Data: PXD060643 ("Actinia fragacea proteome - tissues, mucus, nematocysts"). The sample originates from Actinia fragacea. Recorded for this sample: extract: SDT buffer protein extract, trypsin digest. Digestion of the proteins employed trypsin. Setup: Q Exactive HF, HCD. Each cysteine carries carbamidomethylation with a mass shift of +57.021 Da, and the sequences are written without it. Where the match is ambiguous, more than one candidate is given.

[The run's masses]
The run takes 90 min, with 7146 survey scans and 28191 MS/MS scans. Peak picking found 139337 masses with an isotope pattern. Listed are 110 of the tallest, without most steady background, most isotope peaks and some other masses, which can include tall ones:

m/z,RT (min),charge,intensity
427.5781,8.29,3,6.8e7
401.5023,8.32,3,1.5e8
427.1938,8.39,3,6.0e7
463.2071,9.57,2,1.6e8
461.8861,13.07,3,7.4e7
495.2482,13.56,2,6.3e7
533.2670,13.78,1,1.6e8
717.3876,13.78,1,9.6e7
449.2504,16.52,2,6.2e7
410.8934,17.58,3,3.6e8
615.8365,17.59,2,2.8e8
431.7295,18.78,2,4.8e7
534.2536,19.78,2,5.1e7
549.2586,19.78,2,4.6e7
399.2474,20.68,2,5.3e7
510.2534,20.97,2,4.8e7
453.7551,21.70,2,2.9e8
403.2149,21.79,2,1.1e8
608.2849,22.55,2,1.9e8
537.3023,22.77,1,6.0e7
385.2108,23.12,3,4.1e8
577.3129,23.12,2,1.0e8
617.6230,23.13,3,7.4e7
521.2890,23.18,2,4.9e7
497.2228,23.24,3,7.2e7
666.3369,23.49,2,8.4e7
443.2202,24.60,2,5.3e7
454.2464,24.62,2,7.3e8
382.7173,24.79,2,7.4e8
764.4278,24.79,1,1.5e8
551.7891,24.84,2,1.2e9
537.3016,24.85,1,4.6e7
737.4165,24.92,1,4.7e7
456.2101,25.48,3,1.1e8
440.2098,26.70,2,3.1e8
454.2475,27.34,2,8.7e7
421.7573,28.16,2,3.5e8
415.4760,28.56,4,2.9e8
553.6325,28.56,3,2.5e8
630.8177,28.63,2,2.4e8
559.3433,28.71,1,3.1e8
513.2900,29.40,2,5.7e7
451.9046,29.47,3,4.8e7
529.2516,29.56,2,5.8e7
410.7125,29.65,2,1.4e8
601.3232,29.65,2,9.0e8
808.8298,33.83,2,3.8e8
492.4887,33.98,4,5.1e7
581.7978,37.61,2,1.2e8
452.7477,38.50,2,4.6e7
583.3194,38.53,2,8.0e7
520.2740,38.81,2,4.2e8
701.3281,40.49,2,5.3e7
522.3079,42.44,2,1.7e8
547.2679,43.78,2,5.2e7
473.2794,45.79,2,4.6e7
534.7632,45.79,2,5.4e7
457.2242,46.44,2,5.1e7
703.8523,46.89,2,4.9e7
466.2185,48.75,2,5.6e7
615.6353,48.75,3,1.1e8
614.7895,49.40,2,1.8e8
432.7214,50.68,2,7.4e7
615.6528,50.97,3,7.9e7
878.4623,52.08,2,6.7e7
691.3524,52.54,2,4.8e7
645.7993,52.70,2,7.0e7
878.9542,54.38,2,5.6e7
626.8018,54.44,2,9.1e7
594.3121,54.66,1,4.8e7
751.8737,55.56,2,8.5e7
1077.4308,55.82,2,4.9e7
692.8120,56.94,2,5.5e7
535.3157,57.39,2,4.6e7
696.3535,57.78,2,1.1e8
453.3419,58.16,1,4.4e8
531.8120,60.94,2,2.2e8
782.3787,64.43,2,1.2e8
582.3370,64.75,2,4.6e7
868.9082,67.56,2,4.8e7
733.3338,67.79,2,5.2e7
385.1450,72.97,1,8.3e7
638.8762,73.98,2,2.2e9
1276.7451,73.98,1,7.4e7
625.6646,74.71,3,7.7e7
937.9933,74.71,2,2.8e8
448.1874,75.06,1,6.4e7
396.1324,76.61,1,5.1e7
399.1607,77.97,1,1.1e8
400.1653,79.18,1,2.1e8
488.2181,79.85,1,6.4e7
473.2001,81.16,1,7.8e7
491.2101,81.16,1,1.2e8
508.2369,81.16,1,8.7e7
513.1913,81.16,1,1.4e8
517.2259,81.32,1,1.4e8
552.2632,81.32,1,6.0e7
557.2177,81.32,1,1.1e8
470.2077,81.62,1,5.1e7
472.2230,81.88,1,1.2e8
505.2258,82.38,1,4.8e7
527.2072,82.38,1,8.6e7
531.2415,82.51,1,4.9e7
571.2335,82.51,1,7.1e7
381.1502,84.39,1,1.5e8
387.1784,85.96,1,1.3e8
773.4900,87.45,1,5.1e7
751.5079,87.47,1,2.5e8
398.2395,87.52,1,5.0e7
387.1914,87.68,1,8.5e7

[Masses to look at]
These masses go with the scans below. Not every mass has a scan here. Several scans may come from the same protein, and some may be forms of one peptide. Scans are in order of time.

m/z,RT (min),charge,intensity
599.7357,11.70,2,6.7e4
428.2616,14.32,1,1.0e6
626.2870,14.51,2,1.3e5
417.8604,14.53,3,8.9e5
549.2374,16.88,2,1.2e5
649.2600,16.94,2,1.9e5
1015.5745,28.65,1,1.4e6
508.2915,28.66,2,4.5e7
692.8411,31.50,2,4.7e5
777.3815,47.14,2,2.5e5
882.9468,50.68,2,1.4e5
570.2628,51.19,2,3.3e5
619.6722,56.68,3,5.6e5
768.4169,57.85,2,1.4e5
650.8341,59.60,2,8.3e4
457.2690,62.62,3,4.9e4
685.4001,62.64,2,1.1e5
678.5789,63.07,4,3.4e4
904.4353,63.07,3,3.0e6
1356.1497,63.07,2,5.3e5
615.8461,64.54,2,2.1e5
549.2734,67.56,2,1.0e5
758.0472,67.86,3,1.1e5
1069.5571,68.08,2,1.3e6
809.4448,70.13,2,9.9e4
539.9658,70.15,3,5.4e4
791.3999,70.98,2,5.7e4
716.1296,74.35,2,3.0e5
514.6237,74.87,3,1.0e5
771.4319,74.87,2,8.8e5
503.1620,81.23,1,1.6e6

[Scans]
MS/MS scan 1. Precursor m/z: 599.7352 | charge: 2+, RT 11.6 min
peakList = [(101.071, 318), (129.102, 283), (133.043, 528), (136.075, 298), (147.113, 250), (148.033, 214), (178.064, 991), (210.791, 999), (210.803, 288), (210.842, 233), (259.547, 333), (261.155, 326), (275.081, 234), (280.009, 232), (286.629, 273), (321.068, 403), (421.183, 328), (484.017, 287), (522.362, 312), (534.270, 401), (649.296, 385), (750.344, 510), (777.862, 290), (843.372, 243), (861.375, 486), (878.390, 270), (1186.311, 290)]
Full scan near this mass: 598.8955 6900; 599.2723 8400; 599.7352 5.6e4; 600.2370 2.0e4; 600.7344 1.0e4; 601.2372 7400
Peak annotations: {"y(1) +K": 147.11, "y(2) +N": 261.16, "y(3) +C": 421.18, "y(4) +L": 534.27, "y(5) +D": 649.30, "y(6) +T": 750.34, "b(2) +CC": 321.07, "y(1)-H2O": 129.10, "y(7)-NH3": 861.38, "a(1)": 133.04, "immonium Q": 101.07}
Proposed peptide: CCQTDLCNK - 0.99
From: A disintegrin and metalloproteinase with thrombospondin motifs adt-2-like (LOC116287402, A0A6P8H0I0, Actinia tenebrosa)

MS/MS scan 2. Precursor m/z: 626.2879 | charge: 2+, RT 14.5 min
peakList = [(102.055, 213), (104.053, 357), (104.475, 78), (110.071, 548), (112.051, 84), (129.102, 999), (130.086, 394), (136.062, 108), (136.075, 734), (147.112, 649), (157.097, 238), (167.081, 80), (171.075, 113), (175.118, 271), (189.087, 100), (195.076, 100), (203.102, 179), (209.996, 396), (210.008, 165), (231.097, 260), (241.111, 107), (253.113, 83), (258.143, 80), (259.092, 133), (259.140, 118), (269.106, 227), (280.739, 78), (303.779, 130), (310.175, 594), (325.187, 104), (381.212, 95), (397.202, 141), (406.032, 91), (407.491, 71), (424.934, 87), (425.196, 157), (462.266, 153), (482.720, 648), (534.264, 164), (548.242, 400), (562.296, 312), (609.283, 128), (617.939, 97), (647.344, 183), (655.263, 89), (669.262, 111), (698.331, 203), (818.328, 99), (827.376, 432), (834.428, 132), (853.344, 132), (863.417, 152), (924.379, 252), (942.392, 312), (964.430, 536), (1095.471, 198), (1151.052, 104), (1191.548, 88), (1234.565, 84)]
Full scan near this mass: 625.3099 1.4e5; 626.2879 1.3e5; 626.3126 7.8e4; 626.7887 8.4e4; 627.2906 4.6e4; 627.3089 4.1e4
Peak annotations: {"y(1) +K": 147.11, "y(2) +Y": 310.18, "y(3) +A": 381.21, "y(6) +DTT": 698.33, "y(7) +E": 827.38, "y(8) +H": 964.43, "y(8)++": 482.72, "y(9) +M": 1095.47, "y(9)++": 548.24, "b(2) +GV": 157.10, "b(4) +MH": 425.20, "b(6) +ED": 669.26, "b(9) +TTA": 942.39, "y(1)-NH3": 130.09, "b(8)-H2O": 853.34, "b(9)-H2O": 924.38, "a(2)": 129.10, "a(4)": 397.20, "internal TT": 203.10, "internal MH-CO": 241.11, "internal MH": 269.11, "immonium E": 102.06, "immonium M": 104.05, "immonium H": 110.07, "immonium Y": 136.08}
Proposed peptide: GVMHEDTTAYK - 0.99
From: Cholinesterase 1-like (LOC116287580, A0A6P8H151, Actinia tenebrosa)

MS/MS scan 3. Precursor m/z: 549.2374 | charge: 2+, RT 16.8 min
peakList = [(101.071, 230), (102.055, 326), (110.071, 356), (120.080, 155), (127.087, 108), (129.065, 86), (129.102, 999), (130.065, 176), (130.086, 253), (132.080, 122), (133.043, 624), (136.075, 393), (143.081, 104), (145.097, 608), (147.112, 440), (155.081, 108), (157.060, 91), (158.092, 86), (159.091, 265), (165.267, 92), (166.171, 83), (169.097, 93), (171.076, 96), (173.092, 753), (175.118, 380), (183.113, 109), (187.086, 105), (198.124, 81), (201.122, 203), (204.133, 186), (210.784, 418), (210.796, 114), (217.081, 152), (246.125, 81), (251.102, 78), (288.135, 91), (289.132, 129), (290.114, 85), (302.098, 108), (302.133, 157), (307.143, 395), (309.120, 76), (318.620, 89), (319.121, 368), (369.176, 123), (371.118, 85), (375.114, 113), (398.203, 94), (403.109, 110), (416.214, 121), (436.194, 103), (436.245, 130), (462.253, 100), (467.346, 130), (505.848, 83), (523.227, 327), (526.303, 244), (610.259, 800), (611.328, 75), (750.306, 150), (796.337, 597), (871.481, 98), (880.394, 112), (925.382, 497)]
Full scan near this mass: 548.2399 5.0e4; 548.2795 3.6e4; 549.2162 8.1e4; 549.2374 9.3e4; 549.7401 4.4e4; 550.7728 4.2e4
Peak annotations: {"y(1) +R": 175.12, "y(3) +CT": 436.19, "y(4) +S": 523.23, "y(5) +S": 610.26, "y(6) +W": 796.34, "y(7) +E": 925.38, "b(2) +TA": 173.09, "b(3) +E": 302.13, "y(1)-NH3": 158.09, "b(2)-H2O": 155.08, "a(2)": 145.10, "immonium E": 102.06, "immonium C(cam)": 133.04, "immonium W": 159.09}
Proposed peptide: TAEWSSCTR - 0.99
From: A disintegrin and metalloproteinase with thrombospondin motifs 18-like (LOC116295497, A0A6P8I2Q5, Actinia tenebrosa)

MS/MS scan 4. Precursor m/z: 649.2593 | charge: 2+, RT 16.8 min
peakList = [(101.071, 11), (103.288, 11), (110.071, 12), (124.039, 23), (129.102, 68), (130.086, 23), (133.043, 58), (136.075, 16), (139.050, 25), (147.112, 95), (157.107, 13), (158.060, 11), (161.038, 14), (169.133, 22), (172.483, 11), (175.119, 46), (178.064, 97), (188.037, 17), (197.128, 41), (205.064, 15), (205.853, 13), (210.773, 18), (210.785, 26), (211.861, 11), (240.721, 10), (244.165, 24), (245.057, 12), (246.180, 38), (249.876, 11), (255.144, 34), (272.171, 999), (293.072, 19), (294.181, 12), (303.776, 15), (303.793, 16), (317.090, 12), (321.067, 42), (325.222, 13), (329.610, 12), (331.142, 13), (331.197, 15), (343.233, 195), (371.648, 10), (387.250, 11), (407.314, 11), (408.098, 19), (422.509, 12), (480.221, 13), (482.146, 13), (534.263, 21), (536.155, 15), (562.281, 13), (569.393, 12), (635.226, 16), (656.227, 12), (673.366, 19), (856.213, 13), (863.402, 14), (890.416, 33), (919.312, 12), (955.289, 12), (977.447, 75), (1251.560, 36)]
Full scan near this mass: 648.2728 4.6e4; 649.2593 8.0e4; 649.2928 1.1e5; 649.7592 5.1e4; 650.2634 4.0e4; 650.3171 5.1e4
Peak annotations: {"y(1) +K": 147.11, "y(2) +V": 246.18, "y(3) +P": 343.23, "y(6) +CAV": 673.37, "y(8) +GC": 890.42, "y(9) +S": 977.45, "b(2) +CC": 321.07, "b(3) +S": 408.10, "b(7)": 856.21, "b(8) +V": 955.29, "y(1)-H2O": 129.10, "y(1)-NH3": 130.09, "y(3)-H2O": 325.22, "y(9)-H2O++": 480.22, "a(1)": 133.04, "a(2)": 293.07, "internal CAV": 331.14}
Proposed peptide: CCSGCCAVPVK - 0.99
From: WAP four-disulfide core domain protein 2-like (LOC116302581, A0A6P8IMH7, Actinia tenebrosa)

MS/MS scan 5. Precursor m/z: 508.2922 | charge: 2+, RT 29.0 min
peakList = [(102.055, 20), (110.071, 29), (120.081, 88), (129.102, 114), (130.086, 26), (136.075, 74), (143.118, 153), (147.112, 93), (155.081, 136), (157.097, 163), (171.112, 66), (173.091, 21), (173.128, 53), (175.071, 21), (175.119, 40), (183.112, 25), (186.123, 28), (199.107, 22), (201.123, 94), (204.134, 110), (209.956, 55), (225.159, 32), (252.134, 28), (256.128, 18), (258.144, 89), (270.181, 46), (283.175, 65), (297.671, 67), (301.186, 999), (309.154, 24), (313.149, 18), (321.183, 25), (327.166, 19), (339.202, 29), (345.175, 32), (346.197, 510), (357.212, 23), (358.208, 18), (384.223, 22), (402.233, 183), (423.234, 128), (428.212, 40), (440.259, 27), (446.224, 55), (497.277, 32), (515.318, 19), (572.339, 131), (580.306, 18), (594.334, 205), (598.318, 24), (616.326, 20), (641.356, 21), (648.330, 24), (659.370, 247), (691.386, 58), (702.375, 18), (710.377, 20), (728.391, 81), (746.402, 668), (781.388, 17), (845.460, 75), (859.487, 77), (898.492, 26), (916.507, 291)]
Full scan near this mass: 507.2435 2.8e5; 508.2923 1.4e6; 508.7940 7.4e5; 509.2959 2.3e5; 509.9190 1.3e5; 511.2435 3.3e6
Peak annotations: {"y(1) +K": 147.11, "y(2) +G": 204.13, "y(3) +P": 301.19, "y(4) +T": 402.23, "y(5) +L": 515.32, "y(6) +G": 572.34, "y(7) +S": 659.37, "y(8) +S": 746.40, "y(9) +I": 859.49, "y(10) +G": 916.51, "b(2) +VG": 157.10, "b(3) +I": 270.18, "b(4) +S": 357.21, "y(1)-NH3": 130.09, "y(2)-H2O": 186.12, "y(3)-H2O": 283.18, "y(4)-H2O": 384.22, "y(7)-H2O": 641.36, "y(7)-H2O++": 321.18, "y(8)-H2O": 728.39, "y(10)-H2O": 898.49, "b(4)-H2O": 339.20, "a(2)": 129.10, "internal GI-CO": 143.12, "internal PG": 155.08, "internal GI": 171.11, "internal IS-CO": 173.13, "internal SS": 175.07, "internal IS-H2O": 183.11, "internal TP": 199.11, "internal IS": 201.12, "internal TPG": 256.13, "internal GIS": 258.14, "internal GISS": 345.18}
Proposed peptide: VGISSGLTPGK - 0.99
From: Natterin-4-like (LOC116306141, A0A6P8IY19, Actinia tenebrosa)

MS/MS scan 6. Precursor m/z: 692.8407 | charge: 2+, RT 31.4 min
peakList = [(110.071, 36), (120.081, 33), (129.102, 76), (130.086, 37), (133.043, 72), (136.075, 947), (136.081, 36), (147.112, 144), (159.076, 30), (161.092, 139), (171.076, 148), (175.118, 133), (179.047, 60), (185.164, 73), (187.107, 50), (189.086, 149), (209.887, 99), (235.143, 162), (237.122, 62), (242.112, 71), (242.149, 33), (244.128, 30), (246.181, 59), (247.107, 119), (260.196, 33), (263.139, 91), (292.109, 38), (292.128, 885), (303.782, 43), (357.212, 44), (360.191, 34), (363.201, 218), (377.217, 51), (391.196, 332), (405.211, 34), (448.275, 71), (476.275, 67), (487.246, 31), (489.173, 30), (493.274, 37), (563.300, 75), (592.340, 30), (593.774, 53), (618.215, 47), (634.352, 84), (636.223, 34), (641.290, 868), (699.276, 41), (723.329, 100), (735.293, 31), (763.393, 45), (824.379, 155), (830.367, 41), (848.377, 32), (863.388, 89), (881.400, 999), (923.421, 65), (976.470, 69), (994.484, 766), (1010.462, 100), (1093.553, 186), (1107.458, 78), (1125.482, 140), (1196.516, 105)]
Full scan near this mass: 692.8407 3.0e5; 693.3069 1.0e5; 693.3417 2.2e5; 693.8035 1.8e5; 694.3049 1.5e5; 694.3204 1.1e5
Peak annotations: {"y(1) +K": 147.11, "y(2) +V": 246.18, "y(4) +TE": 476.28, "y(5) +S": 563.30, "y(6) +C": 723.33, "y(7) +T": 824.38, "y(8) +G": 881.40, "y(9) +I": 994.48, "y(10) +V": 1093.55, "b(3) +GAY": 292.13, "b(4) +V": 391.20, "b(10)": 1010.46, "y(1)-H2O": 129.10, "y(1)-NH3": 130.09, "y(3)-H2O": 357.21, "y(8)-H2O": 863.39, "y(9)-H2O": 976.47, "a(4)": 363.20, "internal GT": 159.08, "internal ST-CO": 161.09, "internal ST-H2O": 171.08, "internal ST": 189.09, "internal YV-CO": 235.14, "internal YV": 263.14, "immonium C(cam)": 133.04, "immonium Y": 136.08}
Proposed peptide: GAYVIGTCSTEVK - 0.99
From: Uncharacterized protein LOC116307088 (LOC116307088, A0A6P8J0U0, Actinia tenebrosa)

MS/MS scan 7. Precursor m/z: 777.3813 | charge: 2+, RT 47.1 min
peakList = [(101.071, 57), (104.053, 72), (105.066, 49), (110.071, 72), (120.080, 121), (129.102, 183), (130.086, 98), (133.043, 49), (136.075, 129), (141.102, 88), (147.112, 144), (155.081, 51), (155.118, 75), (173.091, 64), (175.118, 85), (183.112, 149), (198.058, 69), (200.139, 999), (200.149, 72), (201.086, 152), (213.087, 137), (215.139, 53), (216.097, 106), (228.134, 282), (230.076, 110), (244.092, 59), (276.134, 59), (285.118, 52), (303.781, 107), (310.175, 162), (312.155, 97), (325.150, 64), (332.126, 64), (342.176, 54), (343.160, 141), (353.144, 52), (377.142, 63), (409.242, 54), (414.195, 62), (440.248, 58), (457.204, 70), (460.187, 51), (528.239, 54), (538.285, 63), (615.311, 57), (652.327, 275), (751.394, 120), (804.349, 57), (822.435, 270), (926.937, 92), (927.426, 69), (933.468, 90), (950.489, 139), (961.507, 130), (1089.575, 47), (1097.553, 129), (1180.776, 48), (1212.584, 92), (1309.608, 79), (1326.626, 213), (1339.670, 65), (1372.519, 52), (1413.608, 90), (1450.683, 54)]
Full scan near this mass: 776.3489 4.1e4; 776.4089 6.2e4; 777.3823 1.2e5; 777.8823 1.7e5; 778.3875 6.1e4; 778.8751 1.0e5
Peak annotations: {"y(1) +K": 147.11, "y(2) +Y": 310.18, "y(3) +V": 409.24, "y(4) +E": 538.29, "y(5) +N": 652.33, "y(6) +V": 751.39, "y(7) +A": 822.44, "y(8) +Q": 950.49, "y(9) +F": 1097.55, "y(10) +D": 1212.58, "y(11) +N": 1326.63, "b(2) +NI": 228.13, "b(3) +N": 342.18, "b(4) +D": 457.20, "y(1)-H2O": 129.10, "y(1)-NH3": 130.09, "y(8)-NH3": 933.47, "y(11)-NH3": 1309.61, "b(3)-NH3": 325.15, "a(2)": 200.14, "internal NE-CO": 216.10, "internal ND": 230.08, "internal NE": 244.09, "internal FQ": 276.13, "internal IND": 343.16, "internal NDF": 377.14, "internal AVNE": 414.20, "immonium Q": 101.07, "immonium F": 120.08, "immonium Y": 136.08}
Proposed peptide: NINDFQAVNEVYK - 0.99
From: 2-iminobutanoate/2-iminopropanoate deaminase-like isoform X2 (LOC116288938, A0A6P8HGF7, Actinia tenebrosa)

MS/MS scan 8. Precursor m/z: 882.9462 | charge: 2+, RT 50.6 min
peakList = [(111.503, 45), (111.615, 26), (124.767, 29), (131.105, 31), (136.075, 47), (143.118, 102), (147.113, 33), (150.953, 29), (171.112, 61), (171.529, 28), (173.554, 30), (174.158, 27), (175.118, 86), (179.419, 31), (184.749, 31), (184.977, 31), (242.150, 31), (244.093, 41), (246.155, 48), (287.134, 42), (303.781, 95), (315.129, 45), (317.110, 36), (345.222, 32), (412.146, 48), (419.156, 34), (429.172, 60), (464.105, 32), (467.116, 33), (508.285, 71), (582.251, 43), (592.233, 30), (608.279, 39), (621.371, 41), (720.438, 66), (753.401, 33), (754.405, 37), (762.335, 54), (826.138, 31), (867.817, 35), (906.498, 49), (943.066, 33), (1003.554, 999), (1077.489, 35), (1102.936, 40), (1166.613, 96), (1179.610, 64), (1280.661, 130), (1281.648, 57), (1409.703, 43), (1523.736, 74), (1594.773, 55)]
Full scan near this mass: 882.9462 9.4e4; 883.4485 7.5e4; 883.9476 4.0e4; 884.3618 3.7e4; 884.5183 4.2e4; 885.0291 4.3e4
Peak annotations: {"y(1) +R": 175.12, "y(2) +A": 246.16, "y(3) +V": 345.22, "y(4) +Y": 508.29, "y(5) +L": 621.37, "y(6) +V": 720.44, "y(8) +GE": 906.50, "y(9) +P": 1003.55, "y(10) +Y": 1166.61, "y(11) +N": 1280.66, "y(12) +E": 1409.70, "y(14) +GG": 1523.74, "y(15) +A": 1594.77, "b(2) +AV": 171.11, "b(3) +A": 242.15, "b(8)": 762.34, "b(7)-NH3": 582.25, "a(2)": 143.12, "internal EN": 244.09, "internal AGGE": 315.13, "immonium Y": 136.08}
Proposed peptide: AVAGGENYPGEVLYVAR - 0.99
From: Natterin-4-like (LOC116306141, A0A6P8IY19, Actinia tenebrosa)

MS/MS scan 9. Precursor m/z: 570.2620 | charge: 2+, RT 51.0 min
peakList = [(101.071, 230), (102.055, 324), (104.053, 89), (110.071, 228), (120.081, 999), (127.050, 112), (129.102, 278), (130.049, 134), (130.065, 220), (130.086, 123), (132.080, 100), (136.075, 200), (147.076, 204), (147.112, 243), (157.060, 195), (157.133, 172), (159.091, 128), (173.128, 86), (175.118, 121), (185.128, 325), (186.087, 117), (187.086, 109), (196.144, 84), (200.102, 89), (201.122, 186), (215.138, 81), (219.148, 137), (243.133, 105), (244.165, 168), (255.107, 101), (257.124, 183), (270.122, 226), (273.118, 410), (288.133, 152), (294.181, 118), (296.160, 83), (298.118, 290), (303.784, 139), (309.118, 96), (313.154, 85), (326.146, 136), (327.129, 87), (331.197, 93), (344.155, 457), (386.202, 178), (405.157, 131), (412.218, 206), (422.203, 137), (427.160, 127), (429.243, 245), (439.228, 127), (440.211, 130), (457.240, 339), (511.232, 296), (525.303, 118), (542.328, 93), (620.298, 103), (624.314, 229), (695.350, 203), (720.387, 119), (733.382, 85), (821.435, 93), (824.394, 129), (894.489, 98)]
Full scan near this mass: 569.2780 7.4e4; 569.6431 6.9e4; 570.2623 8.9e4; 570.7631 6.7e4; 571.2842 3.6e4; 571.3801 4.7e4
Peak annotations: {"y(1) +K": 147.11, "y(2) +F": 294.18, "y(4) +GC": 511.23, "y(5) +L": 624.31, "y(6) +A": 695.35, "y(7) +E": 824.39, "y(1)-H2O": 129.10, "y(1)-NH3": 130.09, "b(2)-H2O": 298.12, "b(3)-H2O": 427.16, "a(1)": 102.06, "a(2)": 288.13, "immonium F": 120.08, "immonium W": 159.09}
Proposed peptide: EWEALGCFK - 0.99
From: A disintegrin and metalloproteinase with thrombospondin motifs adt-2-like (LOC116287402, A0A6P8H0I0, Actinia tenebrosa)

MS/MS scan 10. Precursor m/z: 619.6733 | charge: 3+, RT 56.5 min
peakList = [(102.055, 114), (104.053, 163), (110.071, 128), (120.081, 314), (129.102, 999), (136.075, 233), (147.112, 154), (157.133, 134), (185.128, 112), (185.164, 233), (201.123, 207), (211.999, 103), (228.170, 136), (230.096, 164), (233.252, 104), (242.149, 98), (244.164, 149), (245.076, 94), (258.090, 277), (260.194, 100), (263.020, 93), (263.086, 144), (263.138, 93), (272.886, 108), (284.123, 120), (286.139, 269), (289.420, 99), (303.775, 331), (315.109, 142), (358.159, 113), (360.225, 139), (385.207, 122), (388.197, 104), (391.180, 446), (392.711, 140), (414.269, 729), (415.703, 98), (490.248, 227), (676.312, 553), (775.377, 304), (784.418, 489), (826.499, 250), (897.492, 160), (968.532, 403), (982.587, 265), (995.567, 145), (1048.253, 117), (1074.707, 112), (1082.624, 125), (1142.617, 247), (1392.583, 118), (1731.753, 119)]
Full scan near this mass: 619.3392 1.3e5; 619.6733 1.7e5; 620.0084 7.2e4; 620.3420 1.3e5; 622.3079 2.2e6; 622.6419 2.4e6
Peak annotations: {"y(2) +DE": 263.09, "y(3) +K": 391.18, "y(4) +V": 490.25, "y(6) +GE": 676.31, "y(7) +V": 775.38, "y(7)++": 388.20, "b(8)": 784.42, "b(8)++": 392.71, "b(9) +I": 897.49, "b(10) +A": 968.53, "y(2)-H2O": 245.08, "internal VGE": 286.14, "internal EAIA": 385.21, "immonium E": 102.06}
Proposed peptide: GGKVEIEAIAIVGEVKDE as its M+1 isotope - 0.90
From: 2-iminobutanoate/2-iminopropanoate deaminase-like isoform X2 (LOC116288938, A0A6P8HGF7, Actinia tenebrosa)

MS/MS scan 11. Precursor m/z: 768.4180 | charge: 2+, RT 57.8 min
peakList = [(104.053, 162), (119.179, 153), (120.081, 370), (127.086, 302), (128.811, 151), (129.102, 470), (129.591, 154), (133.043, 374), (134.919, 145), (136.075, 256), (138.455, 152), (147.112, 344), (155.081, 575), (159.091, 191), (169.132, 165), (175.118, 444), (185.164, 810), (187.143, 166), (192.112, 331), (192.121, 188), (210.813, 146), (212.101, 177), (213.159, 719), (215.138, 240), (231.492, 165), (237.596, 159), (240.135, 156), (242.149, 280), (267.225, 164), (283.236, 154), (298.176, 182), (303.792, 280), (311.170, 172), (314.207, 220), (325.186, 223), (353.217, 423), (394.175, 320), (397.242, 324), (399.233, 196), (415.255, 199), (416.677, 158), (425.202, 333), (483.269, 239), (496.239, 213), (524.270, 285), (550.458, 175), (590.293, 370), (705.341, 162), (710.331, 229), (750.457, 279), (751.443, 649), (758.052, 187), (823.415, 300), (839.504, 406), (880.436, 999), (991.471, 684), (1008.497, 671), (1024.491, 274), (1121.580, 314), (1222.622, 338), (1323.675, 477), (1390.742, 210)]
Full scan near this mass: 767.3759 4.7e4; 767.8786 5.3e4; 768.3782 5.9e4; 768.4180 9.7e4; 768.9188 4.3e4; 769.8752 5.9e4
Peak annotations: {"y(1) +K": 147.11, "y(3) +YD": 425.20, "y(4) +V": 524.27, "y(6) +AD": 710.33, "y(7) +I": 823.42, "y(8) +G": 880.44, "y(9) +Q": 1008.50, "y(10) +I": 1121.58, "y(11) +T": 1222.62, "y(12) +T": 1323.68, "b(2) +VL": 213.16, "b(3) +T": 314.21, "b(4) +T": 415.26, "y(1)-H2O": 129.10, "y(9)-NH3": 991.47, "y(9)-NH3++": 496.24, "b(4)-H2O": 397.24, "a(2)": 185.16, "internal LT-CO": 187.14, "internal LT": 215.14, "internal IQ": 242.15, "immonium Y": 136.08}
Proposed peptide: VLTTIQGIADVYDK - 0.99
From: Eukaryotic translation initiation factor 1-like (LOC116301797, A0A6P8IJ77, Actinia tenebrosa)

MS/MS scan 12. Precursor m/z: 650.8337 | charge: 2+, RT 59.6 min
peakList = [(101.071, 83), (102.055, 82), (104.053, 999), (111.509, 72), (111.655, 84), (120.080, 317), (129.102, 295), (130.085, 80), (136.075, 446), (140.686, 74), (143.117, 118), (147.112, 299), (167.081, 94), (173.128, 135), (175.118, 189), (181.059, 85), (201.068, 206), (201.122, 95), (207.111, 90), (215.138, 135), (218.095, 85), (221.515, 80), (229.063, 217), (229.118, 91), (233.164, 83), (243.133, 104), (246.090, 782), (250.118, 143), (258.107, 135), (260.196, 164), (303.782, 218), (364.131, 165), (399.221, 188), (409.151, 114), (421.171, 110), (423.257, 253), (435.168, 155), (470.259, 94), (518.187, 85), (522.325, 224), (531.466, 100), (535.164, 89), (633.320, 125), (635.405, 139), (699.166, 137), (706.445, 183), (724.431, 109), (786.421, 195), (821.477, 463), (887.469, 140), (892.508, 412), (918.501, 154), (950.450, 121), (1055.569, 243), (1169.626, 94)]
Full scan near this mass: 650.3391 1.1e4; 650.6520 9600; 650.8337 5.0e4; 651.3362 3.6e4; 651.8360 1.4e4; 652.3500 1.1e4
Peak annotations: {"y(1) +K": 147.11, "y(2) +L": 260.20, "y(3) +Y": 423.26, "y(4) +V": 522.33, "y(5) +I": 635.41, "y(6) +A": 706.45, "y(7) +D": 821.48, "y(8) +A": 892.51, "y(9) +Y": 1055.57, "y(10) +N": 1169.63, "b(2) +MN": 246.09, "b(3) +Y": 409.15, "y(1)-H2O": 129.10, "y(1)-NH3": 130.09, "b(2)-NH3": 229.06, "a(2)": 218.10, "internal ADA": 258.11, "internal DAIV": 399.22, "internal YADA": 421.17, "immonium M": 104.05, "immonium Y": 136.08}
Proposed peptide: MNYADAIVYLK - 0.99
From: Asparagine--tRNA ligase, cytoplasmic (LOC116293898, A0A6P8HQ84, Actinia tenebrosa)

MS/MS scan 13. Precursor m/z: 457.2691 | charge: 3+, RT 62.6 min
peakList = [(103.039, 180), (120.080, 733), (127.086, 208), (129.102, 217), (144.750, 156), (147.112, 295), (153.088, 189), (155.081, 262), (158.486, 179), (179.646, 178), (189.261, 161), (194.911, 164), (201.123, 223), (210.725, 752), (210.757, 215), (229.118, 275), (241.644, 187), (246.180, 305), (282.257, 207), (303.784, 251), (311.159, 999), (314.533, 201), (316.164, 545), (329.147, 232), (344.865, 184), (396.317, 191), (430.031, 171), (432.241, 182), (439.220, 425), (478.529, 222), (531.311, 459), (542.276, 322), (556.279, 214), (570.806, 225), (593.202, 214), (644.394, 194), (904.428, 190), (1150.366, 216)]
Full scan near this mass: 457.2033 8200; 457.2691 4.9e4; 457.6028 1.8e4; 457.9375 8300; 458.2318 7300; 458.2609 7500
Peak annotations: {"y(1) +K": 147.11, "y(2) +V": 246.18, "y(4) +GE": 432.24, "y(5) +V": 531.31, "y(6) +I": 644.39, "b(2) +VE": 229.12, "b(5) +IEA": 542.28, "y(1)-H2O": 129.10, "a(2)": 201.12}
Proposed peptide: VEIEAIAIVGEVK - 0.99
From: 2-iminobutanoate/2-iminopropanoate deaminase-like isoform X2 (LOC116288938, A0A6P8HGF7, Actinia tenebrosa)

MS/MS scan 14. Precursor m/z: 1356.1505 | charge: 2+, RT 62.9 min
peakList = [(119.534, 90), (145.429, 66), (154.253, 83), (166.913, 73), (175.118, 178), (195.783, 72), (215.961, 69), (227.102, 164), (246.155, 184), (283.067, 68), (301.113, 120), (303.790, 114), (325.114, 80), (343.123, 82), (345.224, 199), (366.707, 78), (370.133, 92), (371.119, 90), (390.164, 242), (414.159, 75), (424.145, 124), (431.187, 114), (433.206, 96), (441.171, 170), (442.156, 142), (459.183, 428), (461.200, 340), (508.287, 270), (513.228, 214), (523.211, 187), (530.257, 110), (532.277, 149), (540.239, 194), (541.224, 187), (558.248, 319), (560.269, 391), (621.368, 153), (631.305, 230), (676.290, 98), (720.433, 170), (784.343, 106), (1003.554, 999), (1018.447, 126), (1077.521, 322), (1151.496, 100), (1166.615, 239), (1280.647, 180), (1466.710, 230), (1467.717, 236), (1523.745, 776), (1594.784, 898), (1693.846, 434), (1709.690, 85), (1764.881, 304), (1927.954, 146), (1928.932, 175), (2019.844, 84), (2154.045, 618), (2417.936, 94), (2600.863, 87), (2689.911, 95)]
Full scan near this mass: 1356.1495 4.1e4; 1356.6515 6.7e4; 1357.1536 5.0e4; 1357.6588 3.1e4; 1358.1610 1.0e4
Against scan 8, the neutral mass is about 946.41 Da heavier. Shared peaks include that scan's y(4), y(5), y(6), y(9), y(10), y(11), y(14) and y(15).
Peak annotations: {"y(1) +R": 175.12, "y(2) +A": 246.16, "y(3) +V": 345.22, "y(4) +Y": 508.29, "y(5) +L": 621.37, "y(6) +V": 720.43, "y(9) +PGE": 1003.55, "y(10) +Y": 1166.62, "y(11) +N": 1280.65, "y(13) +GE": 1466.71, "y(14) +G": 1523.75, "y(15) +A": 1594.78, "y(16) +V": 1693.85, "y(17) +A": 1764.88, "y(18) +Y": 1927.95, "y(20) +PE": 2154.05, "y(20)++": 1077.52, "b(5)": 459.18, "b(6) +V": 558.25, "b(8) +PE": 784.34, "b(10) +YA": 1018.45, "b(5)-H2O": 441.17, "b(5)-NH3": 442.16, "b(6)-H2O": 540.24, "b(6)-NH3": 541.22, "a(5)": 431.19, "a(6)": 530.26, "internal PE": 227.10, "internal N(+0.98)GQ": 301.11, "internal PEY": 390.16, "internal PEYA": 461.20, "internal PEYAV": 560.27, "internal PEYAVA": 631.31, "y(13) M+1": 1467.72}
Proposed peptide: ASN(+0.98)GQVPEYAVAGGENYPGEVLYVAR - 0.90
From: Natterin-4-like (LOC116306141, A0A6P8IY19, Actinia tenebrosa)

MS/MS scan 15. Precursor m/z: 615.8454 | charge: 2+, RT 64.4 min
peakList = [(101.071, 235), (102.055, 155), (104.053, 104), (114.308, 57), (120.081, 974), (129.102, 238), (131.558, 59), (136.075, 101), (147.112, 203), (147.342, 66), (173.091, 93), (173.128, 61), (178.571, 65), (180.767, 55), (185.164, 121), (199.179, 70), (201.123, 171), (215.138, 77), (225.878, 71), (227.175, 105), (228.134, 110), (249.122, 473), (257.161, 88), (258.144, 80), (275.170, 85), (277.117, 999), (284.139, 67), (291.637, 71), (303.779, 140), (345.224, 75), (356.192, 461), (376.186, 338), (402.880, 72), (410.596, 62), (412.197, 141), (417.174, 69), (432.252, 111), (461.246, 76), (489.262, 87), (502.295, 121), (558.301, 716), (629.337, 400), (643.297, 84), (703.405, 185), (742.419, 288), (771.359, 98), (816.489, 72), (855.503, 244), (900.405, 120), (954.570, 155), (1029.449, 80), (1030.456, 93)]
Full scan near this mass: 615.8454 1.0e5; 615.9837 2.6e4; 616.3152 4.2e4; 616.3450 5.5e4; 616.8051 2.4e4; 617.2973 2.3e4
Peak annotations: {"y(1) +K": 147.11, "y(2) +Q": 275.17, "y(3) +W": 461.25, "y(4) +P": 558.30, "y(5) +A": 629.34, "y(6) +I": 742.42, "y(7) +L": 855.50, "y(8) +V": 954.57, "b(2) +FE": 277.12, "b(3) +V": 376.19, "b(4) +L": 489.26, "y(1)-H2O": 129.10, "y(2)-H2O": 257.16, "y(2)-NH3": 258.14, "a(2)": 249.12, "internal LI-CO": 199.18, "internal LI": 227.18, "internal PW": 284.14, "internal PWQ": 412.20, "immonium Q": 101.07, "immonium E": 102.06, "immonium F": 120.08}
Proposed peptide: FEVLIAPWQK - 0.99
From: Cathepsin L-like (LOC116308980, A0A6P8JGH4, Actinia tenebrosa)
Apparently also in the isolation window: ERDELQEELSAISGLR (3+), giving y(3) 345.22, y(4) 432.25, b(5) 643.30, y(7) 703.41, b(6) 771.36, y(8) 816.49, b(7) 900.41, b(8) 1029.45

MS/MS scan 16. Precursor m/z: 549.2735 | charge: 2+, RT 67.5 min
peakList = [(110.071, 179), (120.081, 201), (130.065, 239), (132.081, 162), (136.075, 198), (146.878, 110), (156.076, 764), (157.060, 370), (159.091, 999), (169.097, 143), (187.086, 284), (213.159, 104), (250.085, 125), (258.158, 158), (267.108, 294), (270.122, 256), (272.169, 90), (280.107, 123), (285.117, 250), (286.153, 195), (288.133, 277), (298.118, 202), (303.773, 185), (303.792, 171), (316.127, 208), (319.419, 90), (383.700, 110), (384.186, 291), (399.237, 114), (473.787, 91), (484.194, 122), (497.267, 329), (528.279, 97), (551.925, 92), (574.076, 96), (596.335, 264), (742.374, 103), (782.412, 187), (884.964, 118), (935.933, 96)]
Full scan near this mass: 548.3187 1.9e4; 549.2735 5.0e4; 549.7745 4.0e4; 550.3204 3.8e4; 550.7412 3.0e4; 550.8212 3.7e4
Peak annotations: {"y(1) +H": 156.08, "y(2) +E": 285.12, "y(3) +V": 384.19, "y(4) +L": 497.27, "y(5) +V": 596.34, "y(6) +W": 782.41, "b(2) +EW": 316.13, "y(2)-H2O": 267.11, "b(2)-H2O": 298.12, "b(3)-H2O": 484.19, "a(2)": 288.13, "internal VL": 213.16, "internal WV-CO": 258.16, "internal WV": 286.15, "internal WVL": 399.24, "immonium H": 110.07, "immonium W": 159.09}
Proposed peptide: EWWVLVEH - 0.99
From: Natterin-4-like (LOC116306141, A0A6P8IY19, Actinia tenebrosa)

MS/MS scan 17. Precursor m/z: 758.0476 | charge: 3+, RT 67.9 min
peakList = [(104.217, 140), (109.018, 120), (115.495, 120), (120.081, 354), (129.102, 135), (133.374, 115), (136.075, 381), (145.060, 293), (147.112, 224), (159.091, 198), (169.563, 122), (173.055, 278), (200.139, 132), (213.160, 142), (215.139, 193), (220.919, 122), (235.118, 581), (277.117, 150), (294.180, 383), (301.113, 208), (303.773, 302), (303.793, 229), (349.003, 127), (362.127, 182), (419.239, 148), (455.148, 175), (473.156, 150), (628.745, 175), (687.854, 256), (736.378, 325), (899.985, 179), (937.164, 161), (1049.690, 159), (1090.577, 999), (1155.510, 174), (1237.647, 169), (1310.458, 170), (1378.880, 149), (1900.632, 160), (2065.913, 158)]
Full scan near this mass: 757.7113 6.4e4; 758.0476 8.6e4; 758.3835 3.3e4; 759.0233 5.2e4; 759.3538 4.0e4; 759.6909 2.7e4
Peak annotations: {"y(1) +K": 147.11, "y(2) +F": 294.18, "y(10)": 1090.58, "y(11) +F": 1237.65, "y(12)++ +H": 687.85, "y(13)++ +P": 736.38, "y(16)++ +IIT": 899.99, "b(2) +DG": 173.06, "b(5) +N(+0.98)GQ": 473.16, "y(1)-H2O": 129.10, "b(5)-H2O": 455.15, "a(2)": 145.06, "internal IT": 215.14, "internal PH": 235.12, "internal N(+0.98)GQ": 301.11, "immonium F": 120.08}
Proposed peptide: DGN(+0.98)GQIITPHFPSPTTVVDFK as its M+1 isotope - 0.85
From: A disintegrin and metalloproteinase with thrombospondin motifs 18-like (LOC116295497, A0A6P8I2Q5, Actinia tenebrosa)

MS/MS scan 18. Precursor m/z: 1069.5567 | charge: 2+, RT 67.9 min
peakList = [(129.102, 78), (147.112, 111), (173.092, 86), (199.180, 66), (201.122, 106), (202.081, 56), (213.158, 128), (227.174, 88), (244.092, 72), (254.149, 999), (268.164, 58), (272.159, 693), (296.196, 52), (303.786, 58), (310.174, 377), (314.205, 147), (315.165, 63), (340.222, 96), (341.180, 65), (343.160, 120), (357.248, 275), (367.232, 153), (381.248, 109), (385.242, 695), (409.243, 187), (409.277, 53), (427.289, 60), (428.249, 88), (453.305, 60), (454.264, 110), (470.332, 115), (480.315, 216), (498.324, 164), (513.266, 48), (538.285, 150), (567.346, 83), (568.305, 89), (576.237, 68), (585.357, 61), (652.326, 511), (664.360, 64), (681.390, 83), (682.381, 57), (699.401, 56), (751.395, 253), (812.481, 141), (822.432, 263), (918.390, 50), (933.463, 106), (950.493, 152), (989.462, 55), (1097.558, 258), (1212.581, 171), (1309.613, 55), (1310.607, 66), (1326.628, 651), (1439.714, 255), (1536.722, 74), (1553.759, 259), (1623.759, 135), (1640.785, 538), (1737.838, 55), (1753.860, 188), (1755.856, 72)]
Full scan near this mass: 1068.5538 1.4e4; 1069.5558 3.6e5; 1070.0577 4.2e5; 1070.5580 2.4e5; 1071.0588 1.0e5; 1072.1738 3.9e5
Against scan 7, this peptide measures about 584.35 Da heavier. Recurring here: that scan's y(4), y(5), y(6), y(7), y(8), y(9), y(10) and y(11). Moved by the same mass: that scan's b(2) to 812.48 (b(8) here).
Peak annotations: {"y(1) +K": 147.11, "y(2) +Y": 310.17, "y(3) +V": 409.24, "y(4) +E": 538.29, "y(5) +N": 652.33, "y(6) +V": 751.40, "y(7) +A": 822.43, "y(8) +Q": 950.49, "y(9) +F": 1097.56, "y(10) +D": 1212.58, "y(11) +N": 1326.63, "y(12) +I": 1439.71, "y(13) +N": 1553.76, "b(6)": 585.36, "b(7) +N": 699.40, "b(8) +I": 812.48, "y(1)-H2O": 129.10, "y(8)-NH3": 933.46, "y(11)-NH3": 1309.61, "y(13)-NH3": 1536.72, "b(6)-H2O": 567.35, "b(7)-H2O": 681.39, "b(7)-NH3": 682.38, "internal TVL-H2O": 296.20, "internal TVL": 314.21, "internal IND": 343.16, "internal TVLL": 427.29, "y(11)-NH3 M+1": 1310.61}
Proposed peptide: TTVLLGNINDFQAVNEVYK - 0.70; alternatively TTVLGLNINDFQAVNEVYK - 0.30
Two adjacent residues could be the other way round.
From: 2-iminobutanoate/2-iminopropanoate deaminase-like isoform X2 (LOC116288938, A0A6P8HGF7, Actinia tenebrosa), if the peptide is right

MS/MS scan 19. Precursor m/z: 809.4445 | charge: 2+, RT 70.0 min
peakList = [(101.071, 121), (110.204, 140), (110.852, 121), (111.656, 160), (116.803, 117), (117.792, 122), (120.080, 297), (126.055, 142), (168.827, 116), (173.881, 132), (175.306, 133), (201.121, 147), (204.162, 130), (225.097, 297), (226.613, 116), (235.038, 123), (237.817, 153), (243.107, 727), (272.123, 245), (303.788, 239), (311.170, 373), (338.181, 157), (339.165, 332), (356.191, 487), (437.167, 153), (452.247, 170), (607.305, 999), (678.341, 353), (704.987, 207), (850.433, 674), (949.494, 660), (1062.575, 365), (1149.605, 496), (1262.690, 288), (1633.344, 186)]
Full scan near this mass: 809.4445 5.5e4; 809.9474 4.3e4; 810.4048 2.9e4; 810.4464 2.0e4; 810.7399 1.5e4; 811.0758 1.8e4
Peak annotations: {"y(5)": 607.31, "y(6) +A": 678.34, "y(8) +TA": 850.43, "y(9) +V": 949.49, "y(10) +I": 1062.58, "y(11) +S": 1149.61, "y(12) +L": 1262.69, "b(2) +QN": 243.11, "b(3) +I": 356.19, "b(2)-H2O": 225.10, "b(3)-H2O": 338.18, "b(3)-NH3": 339.17, "b(4)-NH3": 452.25, "a(1)": 101.07, "internal LS": 201.12, "immonium F": 120.08}
Proposed peptide: QNILSIVTAAPESFK - 0.99
From: Mucin-like protein (LOC116299391, A0A6P8I9S8, Actinia tenebrosa)

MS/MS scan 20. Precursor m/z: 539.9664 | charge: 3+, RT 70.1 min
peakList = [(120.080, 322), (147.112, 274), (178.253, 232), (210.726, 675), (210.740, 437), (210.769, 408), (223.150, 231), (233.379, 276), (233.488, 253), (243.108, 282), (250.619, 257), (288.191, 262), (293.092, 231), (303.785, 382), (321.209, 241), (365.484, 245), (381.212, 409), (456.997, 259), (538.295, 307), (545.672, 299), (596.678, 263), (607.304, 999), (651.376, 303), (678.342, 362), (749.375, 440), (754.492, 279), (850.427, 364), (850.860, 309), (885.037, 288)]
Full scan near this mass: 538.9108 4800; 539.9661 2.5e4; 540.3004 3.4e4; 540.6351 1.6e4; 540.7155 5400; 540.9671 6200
Same neutral mass as scan 19, at another charge and at about the same time. Shared peaks include that scan's b(2), y(5), y(6) and y(8).
Peak annotations: {"y(1) +K": 147.11, "y(3) +SF": 381.21, "y(5) +PE": 607.30, "y(6) +A": 678.34, "y(7) +A": 749.38, "y(8) +T": 850.43, "b(2) +QN": 243.11, "b(5)-H2O": 538.30, "b(6)-H2O": 651.38, "immonium F": 120.08}
Proposed peptide: QNILSIVTAAPESFK - 0.99
From: Mucin-like protein (LOC116299391, A0A6P8I9S8, Actinia tenebrosa)

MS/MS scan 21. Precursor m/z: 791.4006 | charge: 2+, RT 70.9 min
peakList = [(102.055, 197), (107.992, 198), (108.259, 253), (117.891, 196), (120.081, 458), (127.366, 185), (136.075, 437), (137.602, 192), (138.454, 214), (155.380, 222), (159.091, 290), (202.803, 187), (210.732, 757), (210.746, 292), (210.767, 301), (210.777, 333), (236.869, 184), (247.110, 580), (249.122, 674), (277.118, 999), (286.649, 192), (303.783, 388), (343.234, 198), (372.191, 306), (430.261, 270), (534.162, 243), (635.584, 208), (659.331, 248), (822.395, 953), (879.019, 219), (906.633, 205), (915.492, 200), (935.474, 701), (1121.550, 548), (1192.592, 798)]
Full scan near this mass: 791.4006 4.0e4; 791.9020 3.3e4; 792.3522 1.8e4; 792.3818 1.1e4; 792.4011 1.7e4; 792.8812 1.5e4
Peak annotations: {"y(3) +PVK": 343.23, "y(4) +S": 430.26, "y(6) +ND": 659.33, "y(7) +Y": 822.40, "y(8) +L": 935.47, "y(9) +W": 1121.55, "y(10) +A": 1192.59, "b(2) +EF": 277.12, "b(3)-H2O": 372.19, "a(1)": 102.06, "a(2)": 249.12, "immonium F": 120.08, "immonium Y": 136.08, "immonium W": 159.09}
Proposed peptide: EFIAWLYNDSPVK - 0.99
From: alpha-L-fucosidase (LOC116295976, A0A6P8I4V7, Actinia tenebrosa)

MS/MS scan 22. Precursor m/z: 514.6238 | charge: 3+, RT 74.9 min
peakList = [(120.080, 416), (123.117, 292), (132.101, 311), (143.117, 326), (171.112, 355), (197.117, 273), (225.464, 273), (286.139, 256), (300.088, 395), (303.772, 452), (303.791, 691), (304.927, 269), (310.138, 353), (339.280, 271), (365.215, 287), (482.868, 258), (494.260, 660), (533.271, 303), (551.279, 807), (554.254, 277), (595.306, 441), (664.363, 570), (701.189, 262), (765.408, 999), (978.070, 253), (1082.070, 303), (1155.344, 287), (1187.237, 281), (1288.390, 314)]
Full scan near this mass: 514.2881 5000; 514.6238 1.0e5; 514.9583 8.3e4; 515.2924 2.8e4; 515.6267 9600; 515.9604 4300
Peak annotations: {"y(4)": 494.26, "y(5) +T": 595.31, "y(7) +GI": 765.41, "b(2) +LG": 171.11, "b(4) +PP": 365.22, "b(6) +DA": 551.28, "b(7) +I": 664.36, "b(6)-H2O": 533.27, "a(2)": 143.12, "internal PPD": 310.14, "immonium F": 120.08}
Proposed peptide: LGPPDAILGITEAFK - 0.99
From: Aspartate aminotransferase, mitochondrial (LOC116288528, A0A6P8H6T5, Actinia tenebrosa)

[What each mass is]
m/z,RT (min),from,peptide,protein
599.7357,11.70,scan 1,CCQTDLCNK,A disintegrin and metalloproteinase with thrombospondin motifs adt-2-like (A0A6P8H0I0)
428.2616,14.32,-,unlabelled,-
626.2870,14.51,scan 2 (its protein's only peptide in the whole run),GVMHEDTTAYK,Cholinesterase 1-like (A0A6P8H151) (rests on one peptide)
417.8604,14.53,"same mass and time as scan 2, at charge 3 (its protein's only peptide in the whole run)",GVMHEDTTAYK,Cholinesterase 1-like (A0A6P8H151) (rests on one peptide)
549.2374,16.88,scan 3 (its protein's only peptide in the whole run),TAEWSSCTR,A disintegrin and metalloproteinase with thrombospondin motifs 18-like (A0A6P8I2Q5) (rests on one peptide)
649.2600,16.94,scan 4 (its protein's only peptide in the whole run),CCSGCCAVPVK,WAP four-disulfide core domain protein 2-like (A0A6P8IMH7) (rests on one peptide)
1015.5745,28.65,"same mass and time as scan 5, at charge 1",VGISSGLTPGK,Natterin-4-like (A0A6P8IY19)
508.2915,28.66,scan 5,VGISSGLTPGK,Natterin-4-like (A0A6P8IY19)
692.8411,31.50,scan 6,GAYVIGTCSTEVK,Uncharacterized protein LOC116307088 (A0A6P8J0U0)
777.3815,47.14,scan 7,NINDFQAVNEVYK,2-iminobutanoate/2-iminopropanoate deaminase-like isoform X2 (A0A6P8HGF7)
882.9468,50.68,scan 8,AVAGGENYPGEVLYVAR,Natterin-4-like (A0A6P8IY19)
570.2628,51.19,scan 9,EWEALGCFK,A disintegrin and metalloproteinase with thrombospondin motifs adt-2-like (A0A6P8H0I0)
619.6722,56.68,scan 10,GGKVEIEAIAIVGEVKDE as its M+1 isotope,2-iminobutanoate/2-iminopropanoate deaminase-like isoform X2 (A0A6P8HGF7)
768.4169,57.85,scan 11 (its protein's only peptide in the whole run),VLTTIQGIADVYDK,Eukaryotic translation initiation factor 1-like (A0A6P8IJ77) (rests on one peptide)
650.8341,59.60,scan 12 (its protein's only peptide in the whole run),MNYADAIVYLK,"Asparagine--tRNA ligase, cytoplasmic (A0A6P8HQ84) (rests on one peptide)"
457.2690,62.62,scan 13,VEIEAIAIVGEVK,2-iminobutanoate/2-iminopropanoate deaminase-like isoform X2 (A0A6P8HGF7)
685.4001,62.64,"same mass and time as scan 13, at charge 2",VEIEAIAIVGEVK,2-iminobutanoate/2-iminopropanoate deaminase-like isoform X2 (A0A6P8HGF7)
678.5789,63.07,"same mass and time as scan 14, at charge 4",ASN(+0.98)GQVPEYAVAGGENYPGEVLYVAR,Natterin-4-like (A0A6P8IY19)
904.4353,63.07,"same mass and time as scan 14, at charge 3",ASN(+0.98)GQVPEYAVAGGENYPGEVLYVAR,Natterin-4-like (A0A6P8IY19)
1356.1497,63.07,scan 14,ASN(+0.98)GQVPEYAVAGGENYPGEVLYVAR,Natterin-4-like (A0A6P8IY19)
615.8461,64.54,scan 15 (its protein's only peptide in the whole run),FEVLIAPWQK,Cathepsin L-like (A0A6P8JGH4) (rests on one peptide)
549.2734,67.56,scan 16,EWWVLVEH,Natterin-4-like (A0A6P8IY19)
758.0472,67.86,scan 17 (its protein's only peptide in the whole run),DGN(+0.98)GQIITPHFPSPTTVVDFK as its M+1 isotope,A disintegrin and metalloproteinase with thrombospondin motifs 18-like (A0A6P8I2Q5) (rests on one peptide)
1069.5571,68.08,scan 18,TTVLLGNINDFQAVNEVYK (uncertain),"2-iminobutanoate/2-iminopropanoate deaminase-like isoform X2 (A0A6P8HGF7), if the peptide is right"
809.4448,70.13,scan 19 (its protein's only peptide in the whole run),QNILSIVTAAPESFK,Mucin-like protein (A0A6P8I9S8) (rests on one peptide)
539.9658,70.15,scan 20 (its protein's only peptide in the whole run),QNILSIVTAAPESFK,Mucin-like protein (A0A6P8I9S8) (rests on one peptide)
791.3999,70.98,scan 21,EFIAWLYNDSPVK,alpha-L-fucosidase (A0A6P8I4V7)
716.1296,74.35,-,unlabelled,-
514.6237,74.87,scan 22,LGPPDAILGITEAFK,"Aspartate aminotransferase, mitochondrial (A0A6P8H6T5)"
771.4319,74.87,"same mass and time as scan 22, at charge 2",LGPPDAILGITEAFK,"Aspartate aminotransferase, mitochondrial (A0A6P8H6T5)"
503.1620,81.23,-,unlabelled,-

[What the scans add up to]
- Scans 1 and 9: 2 peptides of A disintegrin and metalloproteinase with thrombospondin motifs adt-2-like (LOC116287402, A0A6P8H0I0, Actinia tenebrosa). These scans cover residues 23-31 and 301-309 of its 344 residues.
- Scans 3 and 17: 2 peptides of A disintegrin and metalloproteinase with thrombospondin motifs 18-like (LOC116295497, A0A6P8I2Q5, Actinia tenebrosa). These scans cover residues 696-716 and 778-786 of its 1067 residues.
- Scans 5, 8, 14 and 16: 4 peptides of Natterin-4-like (LOC116306141, A0A6P8IY19, Actinia tenebrosa). These scans cover residues 32-68 and 164-171 of its 204 residues.
- Scans 7, 10 and 13: 3 peptides of 2-iminobutanoate/2-iminopropanoate deaminase-like isoform X2 (LOC116288938, A0A6P8HGF7, Actinia tenebrosa). These scans cover residues 93-105 and 126-143 of its 143 residues. Scan 18 may belong here too.